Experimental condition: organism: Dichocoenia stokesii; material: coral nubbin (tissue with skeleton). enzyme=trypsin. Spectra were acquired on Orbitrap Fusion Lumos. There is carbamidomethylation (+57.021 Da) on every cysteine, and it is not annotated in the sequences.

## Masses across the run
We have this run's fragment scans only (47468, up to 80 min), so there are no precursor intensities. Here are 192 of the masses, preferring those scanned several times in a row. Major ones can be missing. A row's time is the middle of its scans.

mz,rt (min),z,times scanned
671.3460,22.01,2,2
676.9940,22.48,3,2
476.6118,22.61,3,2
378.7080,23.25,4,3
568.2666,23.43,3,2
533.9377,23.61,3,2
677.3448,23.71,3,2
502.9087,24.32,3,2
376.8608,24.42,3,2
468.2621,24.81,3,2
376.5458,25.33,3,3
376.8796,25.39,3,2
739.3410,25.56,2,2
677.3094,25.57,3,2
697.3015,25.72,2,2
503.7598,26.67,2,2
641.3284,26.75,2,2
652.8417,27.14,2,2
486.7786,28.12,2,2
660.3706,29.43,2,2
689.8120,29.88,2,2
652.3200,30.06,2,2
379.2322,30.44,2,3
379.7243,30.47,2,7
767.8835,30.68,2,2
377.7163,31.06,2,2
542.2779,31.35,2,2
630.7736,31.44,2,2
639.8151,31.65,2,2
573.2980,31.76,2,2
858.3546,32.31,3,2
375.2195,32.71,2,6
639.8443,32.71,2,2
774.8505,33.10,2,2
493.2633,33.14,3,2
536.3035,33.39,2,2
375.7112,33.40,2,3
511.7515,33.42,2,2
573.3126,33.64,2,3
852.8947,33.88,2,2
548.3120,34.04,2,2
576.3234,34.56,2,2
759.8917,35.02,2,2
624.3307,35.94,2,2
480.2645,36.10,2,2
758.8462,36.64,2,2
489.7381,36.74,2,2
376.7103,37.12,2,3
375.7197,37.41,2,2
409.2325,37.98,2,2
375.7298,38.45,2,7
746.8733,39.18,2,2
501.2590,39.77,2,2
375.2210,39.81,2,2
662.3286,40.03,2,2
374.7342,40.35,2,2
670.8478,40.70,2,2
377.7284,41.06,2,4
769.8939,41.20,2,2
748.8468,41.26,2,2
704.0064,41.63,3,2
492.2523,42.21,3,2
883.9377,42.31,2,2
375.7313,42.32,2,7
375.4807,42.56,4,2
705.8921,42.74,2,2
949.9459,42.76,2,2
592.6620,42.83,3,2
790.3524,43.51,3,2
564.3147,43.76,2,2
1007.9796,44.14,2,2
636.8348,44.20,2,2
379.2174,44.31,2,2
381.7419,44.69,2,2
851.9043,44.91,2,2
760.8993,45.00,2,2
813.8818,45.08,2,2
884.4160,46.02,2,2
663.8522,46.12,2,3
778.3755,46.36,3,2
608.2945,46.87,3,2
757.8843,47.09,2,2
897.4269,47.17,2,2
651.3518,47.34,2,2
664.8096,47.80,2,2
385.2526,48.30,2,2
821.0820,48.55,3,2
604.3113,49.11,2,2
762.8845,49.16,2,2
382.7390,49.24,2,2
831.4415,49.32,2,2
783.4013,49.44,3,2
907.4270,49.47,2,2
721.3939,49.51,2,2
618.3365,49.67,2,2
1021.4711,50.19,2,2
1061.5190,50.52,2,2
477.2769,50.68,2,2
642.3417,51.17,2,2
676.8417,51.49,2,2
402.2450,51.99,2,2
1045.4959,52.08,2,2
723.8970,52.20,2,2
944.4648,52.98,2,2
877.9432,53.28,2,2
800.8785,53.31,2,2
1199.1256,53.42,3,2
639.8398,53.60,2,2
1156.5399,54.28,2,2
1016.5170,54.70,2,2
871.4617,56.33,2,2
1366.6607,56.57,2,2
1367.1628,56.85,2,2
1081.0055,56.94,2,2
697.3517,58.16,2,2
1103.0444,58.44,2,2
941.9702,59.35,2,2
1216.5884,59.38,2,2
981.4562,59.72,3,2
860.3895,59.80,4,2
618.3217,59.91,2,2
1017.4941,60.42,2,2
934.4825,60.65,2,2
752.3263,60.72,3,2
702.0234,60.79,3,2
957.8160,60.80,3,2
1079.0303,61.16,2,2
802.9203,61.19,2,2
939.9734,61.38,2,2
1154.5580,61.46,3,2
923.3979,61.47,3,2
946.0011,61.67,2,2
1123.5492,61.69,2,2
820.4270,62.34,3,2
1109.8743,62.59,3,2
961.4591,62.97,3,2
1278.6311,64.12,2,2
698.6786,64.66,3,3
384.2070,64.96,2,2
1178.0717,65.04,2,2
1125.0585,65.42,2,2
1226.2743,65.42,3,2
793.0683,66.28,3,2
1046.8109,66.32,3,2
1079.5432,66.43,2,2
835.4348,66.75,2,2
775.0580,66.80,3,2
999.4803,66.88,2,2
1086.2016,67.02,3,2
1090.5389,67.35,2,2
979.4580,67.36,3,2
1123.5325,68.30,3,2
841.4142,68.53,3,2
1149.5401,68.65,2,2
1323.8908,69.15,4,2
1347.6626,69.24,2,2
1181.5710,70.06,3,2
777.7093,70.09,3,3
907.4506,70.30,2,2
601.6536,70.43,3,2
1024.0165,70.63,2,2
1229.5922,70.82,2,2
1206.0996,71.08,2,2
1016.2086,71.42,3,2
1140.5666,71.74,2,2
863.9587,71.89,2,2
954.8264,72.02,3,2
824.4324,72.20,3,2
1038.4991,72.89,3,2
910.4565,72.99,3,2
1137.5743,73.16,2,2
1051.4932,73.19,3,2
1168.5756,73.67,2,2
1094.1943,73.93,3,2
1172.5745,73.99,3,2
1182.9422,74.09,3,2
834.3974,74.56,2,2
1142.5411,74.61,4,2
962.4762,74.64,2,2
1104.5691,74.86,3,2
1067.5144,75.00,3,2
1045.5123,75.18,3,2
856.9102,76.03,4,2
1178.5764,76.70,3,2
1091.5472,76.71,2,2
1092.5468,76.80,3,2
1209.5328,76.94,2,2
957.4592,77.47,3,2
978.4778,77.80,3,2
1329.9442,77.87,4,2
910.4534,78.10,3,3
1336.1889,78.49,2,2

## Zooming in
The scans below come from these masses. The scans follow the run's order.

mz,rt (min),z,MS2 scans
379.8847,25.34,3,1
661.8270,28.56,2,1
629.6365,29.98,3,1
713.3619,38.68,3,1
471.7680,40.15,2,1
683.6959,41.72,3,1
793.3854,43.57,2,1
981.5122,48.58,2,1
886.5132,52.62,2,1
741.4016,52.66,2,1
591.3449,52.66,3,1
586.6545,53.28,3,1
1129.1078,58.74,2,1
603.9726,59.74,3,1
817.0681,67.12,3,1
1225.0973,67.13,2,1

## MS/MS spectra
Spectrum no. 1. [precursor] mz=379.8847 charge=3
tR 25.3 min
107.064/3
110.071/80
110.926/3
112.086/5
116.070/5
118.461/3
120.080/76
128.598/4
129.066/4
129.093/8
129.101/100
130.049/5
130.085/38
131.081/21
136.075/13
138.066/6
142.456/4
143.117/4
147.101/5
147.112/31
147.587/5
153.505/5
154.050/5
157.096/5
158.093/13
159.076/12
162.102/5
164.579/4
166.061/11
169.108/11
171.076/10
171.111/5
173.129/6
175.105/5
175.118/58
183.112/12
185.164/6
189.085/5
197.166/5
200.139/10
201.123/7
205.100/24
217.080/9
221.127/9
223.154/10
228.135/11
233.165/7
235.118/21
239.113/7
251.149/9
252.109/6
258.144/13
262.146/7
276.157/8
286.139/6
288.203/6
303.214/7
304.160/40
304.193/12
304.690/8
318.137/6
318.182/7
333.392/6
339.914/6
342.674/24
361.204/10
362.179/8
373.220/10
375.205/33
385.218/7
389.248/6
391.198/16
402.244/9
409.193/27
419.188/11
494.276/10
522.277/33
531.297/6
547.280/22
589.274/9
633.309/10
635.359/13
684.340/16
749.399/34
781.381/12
Labelled peaks:
- y1 +K, 147.11
- y2 +E, 276.16
- b2²⁺ +HR, 147.59
- b3 +D, 409.19
- b3²⁺, 205.10
- b4 +I, 522.28
- b5 +I, 635.36
- b5²⁺, 318.18
- b6 +N, 749.40
- b6²⁺, 375.21
- y1-H2O, 129.10
- y1-NH3, 130.09
- y2-H2O, 258.14
- int(RDI), 385.22
- imm. H, 110.07
- imm. R-NH3, 112.09
First choice: HRDIINLEK
Posterior probability: 99%

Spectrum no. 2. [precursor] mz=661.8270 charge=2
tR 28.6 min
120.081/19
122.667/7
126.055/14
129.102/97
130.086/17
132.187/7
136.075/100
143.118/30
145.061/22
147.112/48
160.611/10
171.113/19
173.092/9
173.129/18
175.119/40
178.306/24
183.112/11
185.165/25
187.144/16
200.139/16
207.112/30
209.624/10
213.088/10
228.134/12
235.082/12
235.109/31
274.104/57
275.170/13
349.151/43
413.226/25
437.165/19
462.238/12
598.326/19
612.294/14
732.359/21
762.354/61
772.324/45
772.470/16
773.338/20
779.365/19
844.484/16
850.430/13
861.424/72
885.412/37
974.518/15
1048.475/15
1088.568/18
Labelled peaks:
- y1 +R, 175.12
- y3 +HT, 413.23
- y6 +AYD, 762.35
- y7 +V, 861.42
- y8 +I, 974.52
- b2 +YA, 235.11
- b3 +N, 349.15
- b4 +I, 462.24
- a2, 207.11
- imm. Y, 136.08
First choice: YANIVAYDHTR
Posterior probability: 85%

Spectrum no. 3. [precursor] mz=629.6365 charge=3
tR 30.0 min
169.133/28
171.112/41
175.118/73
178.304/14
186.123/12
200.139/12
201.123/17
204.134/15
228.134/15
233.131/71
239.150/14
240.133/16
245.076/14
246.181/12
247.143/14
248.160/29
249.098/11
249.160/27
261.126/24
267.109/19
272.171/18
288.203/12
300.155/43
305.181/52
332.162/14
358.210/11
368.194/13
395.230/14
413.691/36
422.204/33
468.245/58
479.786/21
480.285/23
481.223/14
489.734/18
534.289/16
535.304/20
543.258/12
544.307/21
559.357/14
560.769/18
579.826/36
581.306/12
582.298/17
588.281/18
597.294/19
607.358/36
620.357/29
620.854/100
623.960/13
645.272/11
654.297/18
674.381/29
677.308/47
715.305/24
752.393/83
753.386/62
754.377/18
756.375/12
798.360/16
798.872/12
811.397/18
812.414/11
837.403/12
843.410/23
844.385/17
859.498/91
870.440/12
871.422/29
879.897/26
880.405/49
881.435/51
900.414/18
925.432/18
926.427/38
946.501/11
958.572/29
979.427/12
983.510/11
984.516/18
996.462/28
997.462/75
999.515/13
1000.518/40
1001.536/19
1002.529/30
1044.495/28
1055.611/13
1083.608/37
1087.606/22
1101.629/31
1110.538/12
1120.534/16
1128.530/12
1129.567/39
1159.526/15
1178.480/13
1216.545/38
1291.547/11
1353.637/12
Labelled peaks:
- y2 +TK, 248.16
- y3 +G, 305.18
- y4 +Y, 468.25
- y7 +GNL, 752.39
- y8 +E, 881.44
- y9 +Y, 1044.50
- y10 +D, 1159.53
- y11 +G, 1216.55
- y12²⁺ +H, 677.31
- y14²⁺ +LE, 798.36
- y15²⁺ +Y, 879.90
- b4, 534.29
- b7²⁺ +HGD, 422.20
- b7-NH3²⁺, 413.69
- b11-NH3²⁺, 645.27
- precursor-NH3³⁺, 623.96
- int(YLEH), 543.26
- y15²⁺ 13C, 880.41
First choice: KYLEHGDYEGNLYGTK
Posterior probability: 99%

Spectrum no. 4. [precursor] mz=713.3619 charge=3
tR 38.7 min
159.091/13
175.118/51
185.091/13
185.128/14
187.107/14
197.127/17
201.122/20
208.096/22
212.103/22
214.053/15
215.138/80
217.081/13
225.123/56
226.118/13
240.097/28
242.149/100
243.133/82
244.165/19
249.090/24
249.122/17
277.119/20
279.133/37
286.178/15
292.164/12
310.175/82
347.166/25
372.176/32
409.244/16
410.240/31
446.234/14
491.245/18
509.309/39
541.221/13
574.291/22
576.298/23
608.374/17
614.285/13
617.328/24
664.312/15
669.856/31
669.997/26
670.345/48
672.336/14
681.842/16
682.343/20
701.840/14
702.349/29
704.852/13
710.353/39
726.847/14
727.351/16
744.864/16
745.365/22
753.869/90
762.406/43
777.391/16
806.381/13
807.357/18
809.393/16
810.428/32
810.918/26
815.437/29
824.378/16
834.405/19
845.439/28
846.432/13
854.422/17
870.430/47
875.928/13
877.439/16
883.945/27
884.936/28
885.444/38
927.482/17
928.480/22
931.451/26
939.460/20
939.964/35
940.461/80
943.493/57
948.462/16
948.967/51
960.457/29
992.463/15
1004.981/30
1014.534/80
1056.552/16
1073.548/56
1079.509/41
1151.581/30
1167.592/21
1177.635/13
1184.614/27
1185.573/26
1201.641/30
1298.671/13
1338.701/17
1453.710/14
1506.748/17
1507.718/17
Labelled peaks:
- y1 +R, 175.12
- y3 +GD, 347.17
- y4 +V, 446.23
- y5 +Q, 574.29
- y6 +Q, 702.35
- y7 +I, 815.44
- y8 +Q, 943.49
- y9 +A, 1014.53
- y10 +H, 1151.58
- y10²⁺, 576.30
- y12²⁺ +PN, 681.84
- y13²⁺ +G, 710.35
- y14 +S, 1506.75
- y14²⁺, 753.87
- y16²⁺ +FI, 883.95
- y17²⁺ +E, 948.46
- b2 +LE, 243.13
- b3 +E, 372.18
- y5-NH3²⁺, 279.13
- y13-NH3²⁺, 701.84
- y14-H2O²⁺, 744.86
- y14-NH3²⁺, 745.37
- y17-H2O²⁺, 939.46
- y17-NH3²⁺, 939.96
- b2-H2O, 225.12
- a2, 215.14
- y12²⁺ 13C, 682.34
First choice: LEEFISGPNHAQIQQVGDR
Posterior probability: 99%

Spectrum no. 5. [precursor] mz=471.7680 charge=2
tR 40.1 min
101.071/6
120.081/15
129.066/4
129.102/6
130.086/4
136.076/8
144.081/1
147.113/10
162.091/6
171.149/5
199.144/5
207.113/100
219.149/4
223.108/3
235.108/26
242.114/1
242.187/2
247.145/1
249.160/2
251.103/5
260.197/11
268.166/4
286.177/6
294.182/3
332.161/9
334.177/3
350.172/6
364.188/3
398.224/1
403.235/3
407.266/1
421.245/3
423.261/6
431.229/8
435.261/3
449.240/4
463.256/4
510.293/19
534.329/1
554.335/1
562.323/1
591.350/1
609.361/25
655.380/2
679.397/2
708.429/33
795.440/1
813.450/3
Labelled peaks:
- y1 +K, 147.11
- y2 +I, 260.20
- y3 +Y, 423.26
- y4 +S, 510.29
- y5 +V, 609.36
- y6 +V, 708.43
- b2 +SF, 235.11
- b3 +V, 334.18
- y1-H2O, 129.10
- y1-NH3, 130.09
- y2-H2O, 242.19
- y5-H2O, 591.35
- a2, 207.11
- precursor-NH3²⁺, 463.26
- int(VV-CO), 171.15
- int(VV), 199.14
- int(FV-CO), 219.15
- int(SY-CO), 223.11
- int(FV), 247.15
- int(SY), 251.10
- int(VVS-H2O), 268.17
- int(VVS), 286.18
- int(VSY-H2O), 332.16
- int(VSY), 350.17
- int(SYI), 364.19
- int(VVSY), 449.24
- imm. F, 120.08
- imm. Y, 136.08
First choice: SFVVSYIK
Posterior probability: 99%

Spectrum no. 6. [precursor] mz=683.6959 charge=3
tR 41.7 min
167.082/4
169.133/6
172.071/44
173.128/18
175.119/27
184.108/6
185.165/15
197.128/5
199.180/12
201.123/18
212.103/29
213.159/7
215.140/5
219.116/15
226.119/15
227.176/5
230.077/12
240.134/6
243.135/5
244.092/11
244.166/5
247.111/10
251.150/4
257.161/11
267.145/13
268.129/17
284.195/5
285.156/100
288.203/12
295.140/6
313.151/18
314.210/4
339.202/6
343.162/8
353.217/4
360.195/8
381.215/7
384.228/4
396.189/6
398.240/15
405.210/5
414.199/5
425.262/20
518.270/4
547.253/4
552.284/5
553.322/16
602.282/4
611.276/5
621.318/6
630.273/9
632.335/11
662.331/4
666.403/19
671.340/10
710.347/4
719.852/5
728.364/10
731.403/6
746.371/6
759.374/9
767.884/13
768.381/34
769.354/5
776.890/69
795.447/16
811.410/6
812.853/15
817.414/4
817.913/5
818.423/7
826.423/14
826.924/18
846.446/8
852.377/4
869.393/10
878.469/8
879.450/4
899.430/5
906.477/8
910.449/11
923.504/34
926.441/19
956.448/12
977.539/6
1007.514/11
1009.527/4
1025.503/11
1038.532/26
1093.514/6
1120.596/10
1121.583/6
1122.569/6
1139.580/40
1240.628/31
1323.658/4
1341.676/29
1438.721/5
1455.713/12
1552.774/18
Labelled peaks:
- y1 +R, 175.12
- y2 +I, 288.20
- y3 +H, 425.26
- y4 +Q, 553.32
- y5 +L, 666.40
- y6 +E, 795.45
- y7 +Q, 923.50
- y8 +D, 1038.53
- y9 +T, 1139.58
- y10 +T, 1240.63
- y11 +T, 1341.68
- y11²⁺, 671.34
- y12 +N, 1455.71
- y12²⁺, 728.36
- y13 +P, 1552.77
- y13²⁺, 776.89
- y14²⁺ +V, 826.42
- b2 +NG, 172.07
- b3 +L, 285.16
- b4 +L, 398.24
- y7-NH3, 906.48
- y11-H2O, 1323.66
- y11-H2O²⁺, 662.33
- y12-NH3²⁺, 719.85
- y13-H2O²⁺, 767.88
- y13-NH3²⁺, 768.38
- y14-H2O²⁺, 817.41
- y14-NH3²⁺, 817.91
- b3-H2O, 267.15
- b3-NH3, 268.13
- b4-NH3, 381.22
- a3, 257.16
- int(VP-CO), 169.13
- int(PN-CO), 184.11
- int(LV-CO), 185.17
- int(VP), 197.13
- int(LL-CO), 199.18
- int(PN), 212.10
- int(LV), 213.16
- int(EL-CO), 215.14
- int(LL), 227.18
- int(EL), 243.14
- int(DQ), 244.09
- int(HI), 251.15
- int(GLL), 284.20
- int(PNT-H2O), 295.14
- int(PNT), 313.15
- int(PNTT), 414.20
- int(PNTTTD), 630.27
- y14²⁺ 13C, 826.92
First choice: NGLLVPNTTTDQELQHIR
Posterior probability: 99%

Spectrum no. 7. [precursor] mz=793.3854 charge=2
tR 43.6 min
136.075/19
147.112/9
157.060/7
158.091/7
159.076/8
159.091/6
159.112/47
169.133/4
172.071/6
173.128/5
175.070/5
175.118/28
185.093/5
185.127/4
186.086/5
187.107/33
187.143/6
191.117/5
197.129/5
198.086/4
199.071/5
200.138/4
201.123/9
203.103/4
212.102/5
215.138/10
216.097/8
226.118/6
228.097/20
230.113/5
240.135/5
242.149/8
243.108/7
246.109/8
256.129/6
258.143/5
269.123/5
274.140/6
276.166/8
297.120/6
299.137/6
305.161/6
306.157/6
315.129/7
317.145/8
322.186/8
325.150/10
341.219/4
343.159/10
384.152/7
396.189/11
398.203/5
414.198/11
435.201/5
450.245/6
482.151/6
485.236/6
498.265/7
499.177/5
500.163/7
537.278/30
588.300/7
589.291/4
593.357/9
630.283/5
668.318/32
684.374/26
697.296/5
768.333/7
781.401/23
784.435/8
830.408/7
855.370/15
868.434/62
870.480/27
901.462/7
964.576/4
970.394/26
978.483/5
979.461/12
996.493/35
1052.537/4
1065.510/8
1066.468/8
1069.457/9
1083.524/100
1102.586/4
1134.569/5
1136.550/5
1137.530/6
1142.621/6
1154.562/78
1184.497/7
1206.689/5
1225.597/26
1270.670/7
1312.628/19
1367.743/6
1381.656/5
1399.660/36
Labelled peaks:
- y1 +R, 175.12
- y2 +F, 322.19
- y3 +Q, 450.25
- y4 +S, 537.28
- y5 +M, 668.32
- y6 +L, 781.40
- y7 +S, 868.43
- y8 +Q, 996.49
- y9 +S, 1083.52
- y10 +A, 1154.56
- y11 +A, 1225.60
- y12 +S, 1312.63
- y13 +S, 1399.66
- b2 +SV, 187.11
- b3 +S, 274.14
- y1-NH3, 158.09
- y2-NH3, 305.16
- y8-H2O, 978.48
- y8-NH3, 979.46
- y9-H2O, 1065.51
- y10-H2O, 1136.55
- y10-NH3, 1137.53
- y13-H2O, 1381.66
- b3-H2O, 256.13
- b4-H2O, 343.16
- b5-H2O, 414.20
- b6-H2O, 485.24
- a2, 159.11
- int(SS-H2O), 157.06
- int(SA), 159.08
- int(SL-CO), 173.13
- int(SS), 175.07
- int(SQ-H2O), 198.09
- int(SL), 201.12
- int(SAA-H2O), 212.10
- int(SQ), 216.10
- int(SSA-H2O), 228.10
- int(SAA), 230.11
- int(SSA), 246.11
- int(SSAA), 317.15
First choice: SVSSAASQSLMSQFR
Posterior probability: 99%

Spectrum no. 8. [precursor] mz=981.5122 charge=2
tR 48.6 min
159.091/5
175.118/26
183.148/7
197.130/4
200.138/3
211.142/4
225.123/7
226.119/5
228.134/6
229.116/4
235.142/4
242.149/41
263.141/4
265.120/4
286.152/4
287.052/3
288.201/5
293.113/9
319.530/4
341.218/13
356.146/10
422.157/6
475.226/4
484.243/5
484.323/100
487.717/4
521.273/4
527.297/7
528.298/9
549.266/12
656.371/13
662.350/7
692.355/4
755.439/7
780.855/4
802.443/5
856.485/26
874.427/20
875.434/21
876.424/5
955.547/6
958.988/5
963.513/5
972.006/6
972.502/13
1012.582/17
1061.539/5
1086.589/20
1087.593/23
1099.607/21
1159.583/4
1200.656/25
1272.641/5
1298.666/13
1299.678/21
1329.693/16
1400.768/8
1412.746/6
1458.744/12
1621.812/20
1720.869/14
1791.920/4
Labelled peaks:
- y1 +R, 175.12
- y2 +L, 288.20
- y4 +PV, 484.32
- y6 +GD, 656.37
- y7 +V, 755.44
- y8 +T, 856.49
- y9 +V, 955.55
- y10 +G, 1012.58
- y11 +S, 1099.61
- y12 +T, 1200.66
- y13 +E, 1329.69
- y14 +E, 1458.74
- y15 +Y, 1621.81
- y16 +V, 1720.87
- b2 +IQ, 242.15
- b3 +V, 341.22
- b2-NH3, 225.12
- precursor-H2O²⁺, 972.50
- int(PV), 197.13
- int(QV-CO), 200.14
- int(QV), 228.13
- int(VY-CO), 235.14
- int(VY), 263.14
- int(YE-CO), 265.12
- int(YE), 293.11
- int(YEE), 422.16
First choice: IQVYEETSGVTVGDPVLR
Posterior probability: 99%

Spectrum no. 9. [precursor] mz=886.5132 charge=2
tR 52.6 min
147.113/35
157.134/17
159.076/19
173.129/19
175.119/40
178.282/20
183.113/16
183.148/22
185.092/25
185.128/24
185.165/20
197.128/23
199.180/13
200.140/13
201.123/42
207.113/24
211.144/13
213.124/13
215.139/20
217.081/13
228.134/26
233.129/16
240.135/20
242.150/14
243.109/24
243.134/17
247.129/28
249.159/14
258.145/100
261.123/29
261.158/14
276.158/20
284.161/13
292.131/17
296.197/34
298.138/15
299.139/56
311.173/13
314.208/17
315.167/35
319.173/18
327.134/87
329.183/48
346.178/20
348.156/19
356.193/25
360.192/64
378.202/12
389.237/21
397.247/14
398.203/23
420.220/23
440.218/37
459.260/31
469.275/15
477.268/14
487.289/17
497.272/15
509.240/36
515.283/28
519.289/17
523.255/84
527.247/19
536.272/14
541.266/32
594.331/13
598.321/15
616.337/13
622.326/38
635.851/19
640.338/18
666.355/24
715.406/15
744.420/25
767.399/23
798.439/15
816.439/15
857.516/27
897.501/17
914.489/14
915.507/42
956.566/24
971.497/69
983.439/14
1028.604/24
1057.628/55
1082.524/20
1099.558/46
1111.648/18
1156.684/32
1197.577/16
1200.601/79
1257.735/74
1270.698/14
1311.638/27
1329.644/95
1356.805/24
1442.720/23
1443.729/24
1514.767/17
Labelled peaks:
- y1 +K, 147.11
- y2 +E, 276.16
- y3 +L, 389.24
- y6 +NQL, 744.42
- y7 +I, 857.52
- y8 +V, 956.57
- y9 +T, 1057.63
- y10 +V, 1156.68
- y11 +T, 1257.74
- y12 +V, 1356.81
- b2 +KA, 200.14
- b3 +D, 315.17
- b5 +TV, 515.28
- b6 +T, 616.34
- b7 +V, 715.41
- b8 +T, 816.44
- b9 +V, 915.51
- b10 +I, 1028.60
- b12 +NQ, 1270.70
- b12²⁺, 635.85
- y2-H2O, 258.15
- b2-NH3, 183.11
- b3-NH3, 298.14
- b4-H2O, 398.20
- b5-H2O, 497.27
- b6-H2O, 598.32
- b8-H2O, 798.44
- b9-H2O, 897.50
- a5, 487.29
- int(TVI-H2O), 296.20
- int(TVI), 314.21
- int(INQ), 356.19
- int(INQL), 469.28
First choice: KADTVTVTVINQLLEK
Posterior probability: 99%

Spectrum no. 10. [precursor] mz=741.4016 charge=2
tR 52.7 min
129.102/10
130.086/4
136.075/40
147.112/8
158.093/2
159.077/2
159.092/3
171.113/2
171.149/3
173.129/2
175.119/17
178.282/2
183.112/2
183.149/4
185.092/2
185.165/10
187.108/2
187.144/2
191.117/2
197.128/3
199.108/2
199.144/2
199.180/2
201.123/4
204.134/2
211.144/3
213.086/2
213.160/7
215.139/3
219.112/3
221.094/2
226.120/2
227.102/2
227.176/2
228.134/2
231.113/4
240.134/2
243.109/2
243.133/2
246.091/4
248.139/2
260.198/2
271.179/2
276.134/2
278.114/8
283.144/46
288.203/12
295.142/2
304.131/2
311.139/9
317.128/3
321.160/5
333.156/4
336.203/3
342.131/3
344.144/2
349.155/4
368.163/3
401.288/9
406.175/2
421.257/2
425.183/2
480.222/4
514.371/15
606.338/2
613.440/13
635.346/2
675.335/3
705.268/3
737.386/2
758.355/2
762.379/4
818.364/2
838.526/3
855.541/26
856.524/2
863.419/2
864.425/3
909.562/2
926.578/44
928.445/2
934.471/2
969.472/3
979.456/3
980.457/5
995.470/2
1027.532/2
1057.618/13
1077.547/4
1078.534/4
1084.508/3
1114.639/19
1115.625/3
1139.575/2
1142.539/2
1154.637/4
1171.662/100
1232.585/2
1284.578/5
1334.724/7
Labelled peaks: no assignments
First choice: unknown

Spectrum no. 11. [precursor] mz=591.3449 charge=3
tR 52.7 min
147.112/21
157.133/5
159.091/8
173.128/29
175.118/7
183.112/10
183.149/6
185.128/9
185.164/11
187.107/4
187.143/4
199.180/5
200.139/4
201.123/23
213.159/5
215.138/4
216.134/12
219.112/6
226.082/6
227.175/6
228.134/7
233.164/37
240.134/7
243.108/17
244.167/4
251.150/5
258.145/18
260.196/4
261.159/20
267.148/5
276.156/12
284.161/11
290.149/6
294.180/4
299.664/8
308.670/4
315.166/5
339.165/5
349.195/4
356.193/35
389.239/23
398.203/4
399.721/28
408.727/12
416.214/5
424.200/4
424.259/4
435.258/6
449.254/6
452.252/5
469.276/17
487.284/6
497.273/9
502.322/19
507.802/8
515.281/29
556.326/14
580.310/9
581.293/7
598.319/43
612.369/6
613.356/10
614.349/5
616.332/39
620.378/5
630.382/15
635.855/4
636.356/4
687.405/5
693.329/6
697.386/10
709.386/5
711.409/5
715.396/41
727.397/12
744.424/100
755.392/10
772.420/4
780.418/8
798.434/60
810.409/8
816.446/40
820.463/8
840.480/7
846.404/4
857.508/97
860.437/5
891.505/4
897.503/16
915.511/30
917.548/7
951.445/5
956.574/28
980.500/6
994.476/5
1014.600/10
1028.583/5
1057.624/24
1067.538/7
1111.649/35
The same neutral mass as scan 9, in a different charge state and at about the same time. Shared peaks include scan 9's b12²⁺, y1, y2, y3, y6, y7, y8 and y9.
Labelled peaks:
- y1 +K, 147.11
- y2 +E, 276.16
- y3 +L, 389.24
- y4 +L, 502.32
- y5 +Q, 630.38
- y6 +N, 744.42
- y7 +I, 857.51
- y8 +V, 956.57
- y9 +T, 1057.62
- b2 +KA, 200.14
- b3 +D, 315.17
- b4 +T, 416.21
- b5 +V, 515.28
- b5²⁺, 258.15
- b6 +T, 616.33
- b6²⁺, 308.67
- b7 +V, 715.40
- b8 +T, 816.45
- b8²⁺, 408.73
- b9 +V, 915.51
- b12²⁺ +INQ, 635.86
- y5-H2O, 612.37
- y5-NH3, 613.36
- y6-NH3, 727.40
- y7-NH3, 840.48
- b2-NH3, 183.11
- b4-H2O, 398.20
- b5-H2O, 497.27
- b6-H2O, 598.32
- b6-H2O²⁺, 299.66
- b7-H2O, 697.39
- b7-H2O²⁺, 349.20
- b8-H2O, 798.43
- b8-H2O²⁺, 399.72
- b9-H2O, 897.50
- b9-H2O²⁺, 449.25
- a5, 487.28
- a7, 687.41
- int(TV-CO), 173.13
- int(VI-CO), 185.16
- int(LL-CO), 199.18
- int(TV), 201.12
- int(VI), 213.16
- int(LL), 227.18
- int(IN), 228.13
- int(NQ), 243.11
- int(INQ), 356.19
- int(INQL), 469.28
- b12²⁺ 13C, 636.36
First choice: KADTVTVTVINQLLEK
Posterior probability: 99%

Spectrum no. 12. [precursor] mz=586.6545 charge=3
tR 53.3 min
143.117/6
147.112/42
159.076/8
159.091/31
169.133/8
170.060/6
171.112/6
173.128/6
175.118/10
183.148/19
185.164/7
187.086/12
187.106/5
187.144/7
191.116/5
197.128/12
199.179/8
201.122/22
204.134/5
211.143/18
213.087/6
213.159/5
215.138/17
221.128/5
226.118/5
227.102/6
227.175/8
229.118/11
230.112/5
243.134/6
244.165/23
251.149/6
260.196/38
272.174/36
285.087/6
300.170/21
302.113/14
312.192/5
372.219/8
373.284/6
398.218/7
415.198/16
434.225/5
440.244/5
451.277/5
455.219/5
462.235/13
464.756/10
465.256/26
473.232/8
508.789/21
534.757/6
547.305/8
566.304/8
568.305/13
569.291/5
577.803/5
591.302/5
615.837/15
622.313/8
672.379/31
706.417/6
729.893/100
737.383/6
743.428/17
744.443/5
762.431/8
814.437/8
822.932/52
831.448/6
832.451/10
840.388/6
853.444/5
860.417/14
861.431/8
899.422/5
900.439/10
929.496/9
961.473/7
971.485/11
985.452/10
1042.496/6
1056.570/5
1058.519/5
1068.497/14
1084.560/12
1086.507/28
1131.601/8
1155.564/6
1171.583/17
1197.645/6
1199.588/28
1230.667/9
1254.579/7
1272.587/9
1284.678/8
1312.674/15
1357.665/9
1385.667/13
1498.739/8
Labelled peaks:
- y1 +K, 147.11
- y2 +L, 260.20
- y3 +I, 373.28
- y3²⁺, 187.14
- y8²⁺, 451.28
- y9²⁺ +D, 508.79
- y10 +D, 1131.60
- y10²⁺, 566.30
- y11 +V, 1230.67
- y11²⁺, 615.84
- y12²⁺ +I, 672.38
- y13²⁺ +D, 729.89
- y14²⁺ +W, 822.93
- b2 +IW, 300.17
- b3 +D, 415.20
- b12, 1385.67
- b13 +I, 1498.74
- a2, 272.17
- a12, 1357.67
- imm. W, 159.09
First choice: IWDIVDDREAATILK
Posterior probability: 99%

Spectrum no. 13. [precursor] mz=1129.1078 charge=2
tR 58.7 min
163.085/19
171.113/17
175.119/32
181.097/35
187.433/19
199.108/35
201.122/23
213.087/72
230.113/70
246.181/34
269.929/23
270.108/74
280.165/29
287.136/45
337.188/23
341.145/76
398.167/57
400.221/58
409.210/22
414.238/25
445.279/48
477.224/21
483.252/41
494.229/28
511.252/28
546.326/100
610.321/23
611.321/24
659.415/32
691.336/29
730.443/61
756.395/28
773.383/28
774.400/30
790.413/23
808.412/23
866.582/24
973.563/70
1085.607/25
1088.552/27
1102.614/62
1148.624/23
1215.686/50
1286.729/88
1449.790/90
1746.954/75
Labelled peaks:
- y2 +VK, 246.18
- y5 +GAA, 445.28
- y6 +T, 546.33
- y7 +I, 659.42
- y8 +A, 730.44
- y11 +GSV, 973.56
- y12 +E, 1102.61
- y13 +L, 1215.69
- y14 +A, 1286.73
- y15 +Y, 1449.79
- y18 +PTV, 1746.95
- b2 +LG, 171.11
- b5 +PDQ, 511.25
- b8 +PTV, 808.41
- b5-NH3, 494.23
- b7-H2O, 691.34
- b8-H2O, 790.41
- int(PT-H2O), 181.10
- int(PT), 199.11
- int(TV), 201.12
- int(PD), 213.09
- int(TGA), 230.11
- int(GPD), 270.11
- int(PDQ), 341.15
- int(GPDQ), 398.17
First choice: LGPDQPTVYALEGSVAITGAAVK
Posterior probability: 99%

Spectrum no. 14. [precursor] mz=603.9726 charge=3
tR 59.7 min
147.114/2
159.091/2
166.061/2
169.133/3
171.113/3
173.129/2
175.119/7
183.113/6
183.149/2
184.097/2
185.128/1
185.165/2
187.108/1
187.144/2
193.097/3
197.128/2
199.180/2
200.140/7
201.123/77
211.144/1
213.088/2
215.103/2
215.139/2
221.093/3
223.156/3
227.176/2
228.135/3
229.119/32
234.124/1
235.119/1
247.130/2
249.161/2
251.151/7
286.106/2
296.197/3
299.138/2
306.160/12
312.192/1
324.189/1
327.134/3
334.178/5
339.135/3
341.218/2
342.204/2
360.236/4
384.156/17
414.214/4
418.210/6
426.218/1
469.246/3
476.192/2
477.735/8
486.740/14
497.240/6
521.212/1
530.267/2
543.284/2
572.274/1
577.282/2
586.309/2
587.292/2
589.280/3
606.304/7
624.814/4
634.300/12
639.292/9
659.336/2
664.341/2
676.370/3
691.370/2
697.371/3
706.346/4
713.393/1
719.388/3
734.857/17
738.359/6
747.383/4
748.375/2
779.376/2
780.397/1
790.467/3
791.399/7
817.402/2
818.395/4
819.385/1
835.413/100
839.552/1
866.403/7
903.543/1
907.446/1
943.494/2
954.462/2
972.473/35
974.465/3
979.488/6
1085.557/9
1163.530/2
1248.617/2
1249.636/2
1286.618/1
Labelled peaks:
- y1 +R, 175.12
- y2 +M, 306.16
- y5 +GFE, 639.29
- y6 +V, 738.36
- y7 +P, 835.41
- y7²⁺, 418.21
- y8 +H, 972.47
- y8²⁺, 486.74
- y9 +I, 1085.56
- y9²⁺, 543.28
- y10 +Y, 1248.62
- y10²⁺, 624.81
- y11²⁺ +Y, 706.35
- y12²⁺ +G, 734.86
- y13²⁺ +I, 791.40
- b2 +DL, 229.12
- b3 +I, 342.20
- b10²⁺, 586.31
- b14²⁺, 818.40
- y7-H2O, 817.40
- y8-H2O, 954.46
- y8-H2O²⁺, 477.74
- b3-H2O, 324.19
- a2, 201.12
- int(PV-CO), 169.13
- int(IG), 171.11
- int(GY-CO), 193.10
- int(PV), 197.13
- int(LI-CO), 199.18
- int(GY), 221.09
- int(IH-CO), 223.16
- int(LI), 227.18
- int(HP), 235.12
- int(IH), 251.15
- int(YY-CO), 299.14
- int(YY), 327.13
- int(IGY), 334.18
- int(GYY), 384.16
- int(YIH), 414.21
- int(IGYY), 497.24
- int(YYIH), 577.28
First choice: DLIGYYIHPVGFEMR
Posterior probability: 99%

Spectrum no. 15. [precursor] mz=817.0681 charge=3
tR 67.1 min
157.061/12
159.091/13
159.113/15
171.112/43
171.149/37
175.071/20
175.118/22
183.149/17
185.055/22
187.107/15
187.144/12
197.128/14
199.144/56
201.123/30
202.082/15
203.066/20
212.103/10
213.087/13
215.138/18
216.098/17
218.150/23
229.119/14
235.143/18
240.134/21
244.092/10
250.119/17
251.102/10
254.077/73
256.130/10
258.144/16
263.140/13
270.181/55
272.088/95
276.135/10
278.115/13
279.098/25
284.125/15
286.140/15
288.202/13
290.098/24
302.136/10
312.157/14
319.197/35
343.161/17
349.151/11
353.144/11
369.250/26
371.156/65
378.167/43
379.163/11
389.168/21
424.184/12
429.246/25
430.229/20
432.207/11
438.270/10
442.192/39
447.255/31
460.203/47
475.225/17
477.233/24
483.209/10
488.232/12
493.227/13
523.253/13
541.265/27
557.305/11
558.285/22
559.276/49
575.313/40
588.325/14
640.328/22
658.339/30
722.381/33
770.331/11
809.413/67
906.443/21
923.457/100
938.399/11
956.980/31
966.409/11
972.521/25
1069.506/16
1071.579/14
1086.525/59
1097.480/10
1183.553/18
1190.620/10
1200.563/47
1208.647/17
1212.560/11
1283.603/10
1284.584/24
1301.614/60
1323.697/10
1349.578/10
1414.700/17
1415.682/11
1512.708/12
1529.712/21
Labelled peaks:
- y2 +AK, 218.15
- y3 +T, 319.20
- y4 +Q, 447.26
- y5 +Q, 575.31
- y6 +F, 722.38
- y7 +S, 809.41
- y8 +N, 923.46
- y9 +Y, 1086.53
- y10 +N, 1200.56
- y11 +T, 1301.61
- y12 +I, 1414.70
- y13 +D, 1529.71
- b2 +DS, 203.07
- b3 +S, 290.10
- b4 +V, 389.17
- b5 +A, 460.20
- b6 +V, 559.28
- b7 +V, 658.34
- y2-NH3, 201.12
- y4-H2O, 429.25
- y4-NH3, 430.23
- y5-H2O, 557.31
- y5-NH3, 558.29
- y11-H2O, 1283.60
- y11-NH3, 1284.58
- b2-H2O, 185.06
- b3-H2O, 272.09
- b4-H2O, 371.16
- b5-H2O, 442.19
- b6-H2O, 541.27
- b7-H2O, 640.33
- a2, 175.07
- a5, 432.21
- int(SV-CO), 159.11
- int(VA), 171.11
- int(VV-CO), 171.15
- int(SV), 187.11
- int(IT-CO), 187.14
- int(IT-H2O), 197.13
- int(VV), 199.14
- int(NS), 202.08
- int(IT), 215.14
- int(TN), 216.10
- int(DI), 229.12
- int(VY-CO), 235.14
- int(SVA-H2O), 240.13
- int(NY-CO), 250.12
- int(YD-CO), 251.10
- int(SVA), 258.14
- int(VY), 263.14
- int(VAV), 270.18
- int(FQ), 276.14
- int(NY), 278.12
- int(YD), 279.10
- int(NSF), 349.15
- int(VAVV), 369.25
- int(VYD), 378.17
- int(TNY), 379.16
- int(VVYD), 477.23
- int(YDIT), 493.23
First choice: DSSVAVVVYDITNYNSFQQTAK
Posterior probability: 99%

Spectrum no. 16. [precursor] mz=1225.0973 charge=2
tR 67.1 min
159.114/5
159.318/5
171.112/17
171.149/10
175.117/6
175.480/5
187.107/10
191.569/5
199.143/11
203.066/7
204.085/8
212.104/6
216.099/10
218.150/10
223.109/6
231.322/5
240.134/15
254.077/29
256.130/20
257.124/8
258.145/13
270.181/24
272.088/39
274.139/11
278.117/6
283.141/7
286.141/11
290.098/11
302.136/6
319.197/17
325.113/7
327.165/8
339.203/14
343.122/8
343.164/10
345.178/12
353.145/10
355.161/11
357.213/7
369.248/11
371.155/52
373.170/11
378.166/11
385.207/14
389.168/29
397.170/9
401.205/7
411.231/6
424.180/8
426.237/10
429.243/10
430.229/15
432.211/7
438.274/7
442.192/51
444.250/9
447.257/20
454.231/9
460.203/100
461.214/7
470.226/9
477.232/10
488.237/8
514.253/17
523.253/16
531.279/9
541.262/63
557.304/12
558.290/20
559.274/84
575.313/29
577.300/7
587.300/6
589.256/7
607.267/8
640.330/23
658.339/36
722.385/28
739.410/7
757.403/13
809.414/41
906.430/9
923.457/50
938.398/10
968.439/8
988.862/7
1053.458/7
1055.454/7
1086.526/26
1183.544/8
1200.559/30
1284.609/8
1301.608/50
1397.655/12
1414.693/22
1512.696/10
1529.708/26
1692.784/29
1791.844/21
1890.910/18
The same neutral mass as scan 15, in a different charge state and at about the same time. The peaks in common include that scan's y6, y7, y8, y9, y10, y11, y12 and y13.
Labelled peaks:
- y2 +AK, 218.15
- y3 +T, 319.20
- y4 +Q, 447.26
- y5 +Q, 575.31
- y6 +F, 722.39
- y7 +S, 809.41
- y8 +N, 923.46
- y9 +Y, 1086.53
- y10 +N, 1200.56
- y11 +T, 1301.61
- y12 +I, 1414.69
- y13 +D, 1529.71
- y14 +Y, 1692.78
- y15 +V, 1791.84
- y16 +V, 1890.91
- b2 +DS, 203.07
- b3 +S, 290.10
- b4 +V, 389.17
- b5 +A, 460.20
- b6 +V, 559.27
- b7 +V, 658.34
- b8 +V, 757.40
- y4-H2O, 429.24
- y4-NH3, 430.23
- y5-H2O, 557.30
- y5-NH3, 558.29
- y8-NH3, 906.43
- y10-NH3, 1183.54
- y12-NH3, 1397.66
- y13-NH3, 1512.70
- b3-H2O, 272.09
- b4-H2O, 371.16
- b5-H2O, 442.19
- b6-H2O, 541.26
- b7-H2O, 640.33
- a5, 432.21
- a6, 531.28
- int(SV-CO), 159.11
- int(VA), 171.11
- int(VV-CO), 171.15
- int(SV), 187.11
- int(VV), 199.14
- int(TN), 216.10
- int(SVA-H2O), 240.13
- int(SSV-H2O), 256.13
- int(QQ), 257.12
- int(SVA), 258.15
- int(VAV), 270.18
- int(SSV), 274.14
- int(SSVA), 345.18
- int(SVAV), 357.21
- int(VAVV), 369.25
- int(VYD), 378.17
- int(VVYD), 477.23
First choice: DSSVAVVVYDITNYNSFQQTAK
Posterior probability: 99%

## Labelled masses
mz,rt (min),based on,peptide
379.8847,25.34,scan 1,HRDIINLEK
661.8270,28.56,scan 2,YANIVAYDHTR
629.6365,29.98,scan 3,KYLEHGDYEGNLYGTK
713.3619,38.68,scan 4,LEEFISGPNHAQIQQVGDR
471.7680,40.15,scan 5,SFVVSYIK
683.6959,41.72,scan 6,NGLLVPNTTTDQELQHIR
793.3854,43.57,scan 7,SVSSAASQSLMSQFR
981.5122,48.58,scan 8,IQVYEETSGVTVGDPVLR
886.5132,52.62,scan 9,KADTVTVTVINQLLEK
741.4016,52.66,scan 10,unassigned
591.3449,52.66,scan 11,KADTVTVTVINQLLEK
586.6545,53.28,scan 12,IWDIVDDREAATILK
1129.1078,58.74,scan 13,LGPDQPTVYALEGSVAITGAAVK
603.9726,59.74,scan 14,DLIGYYIHPVGFEMR
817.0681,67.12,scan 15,DSSVAVVVYDITNYNSFQQTAK
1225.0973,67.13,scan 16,DSSVAVVVYDITNYNSFQQTAK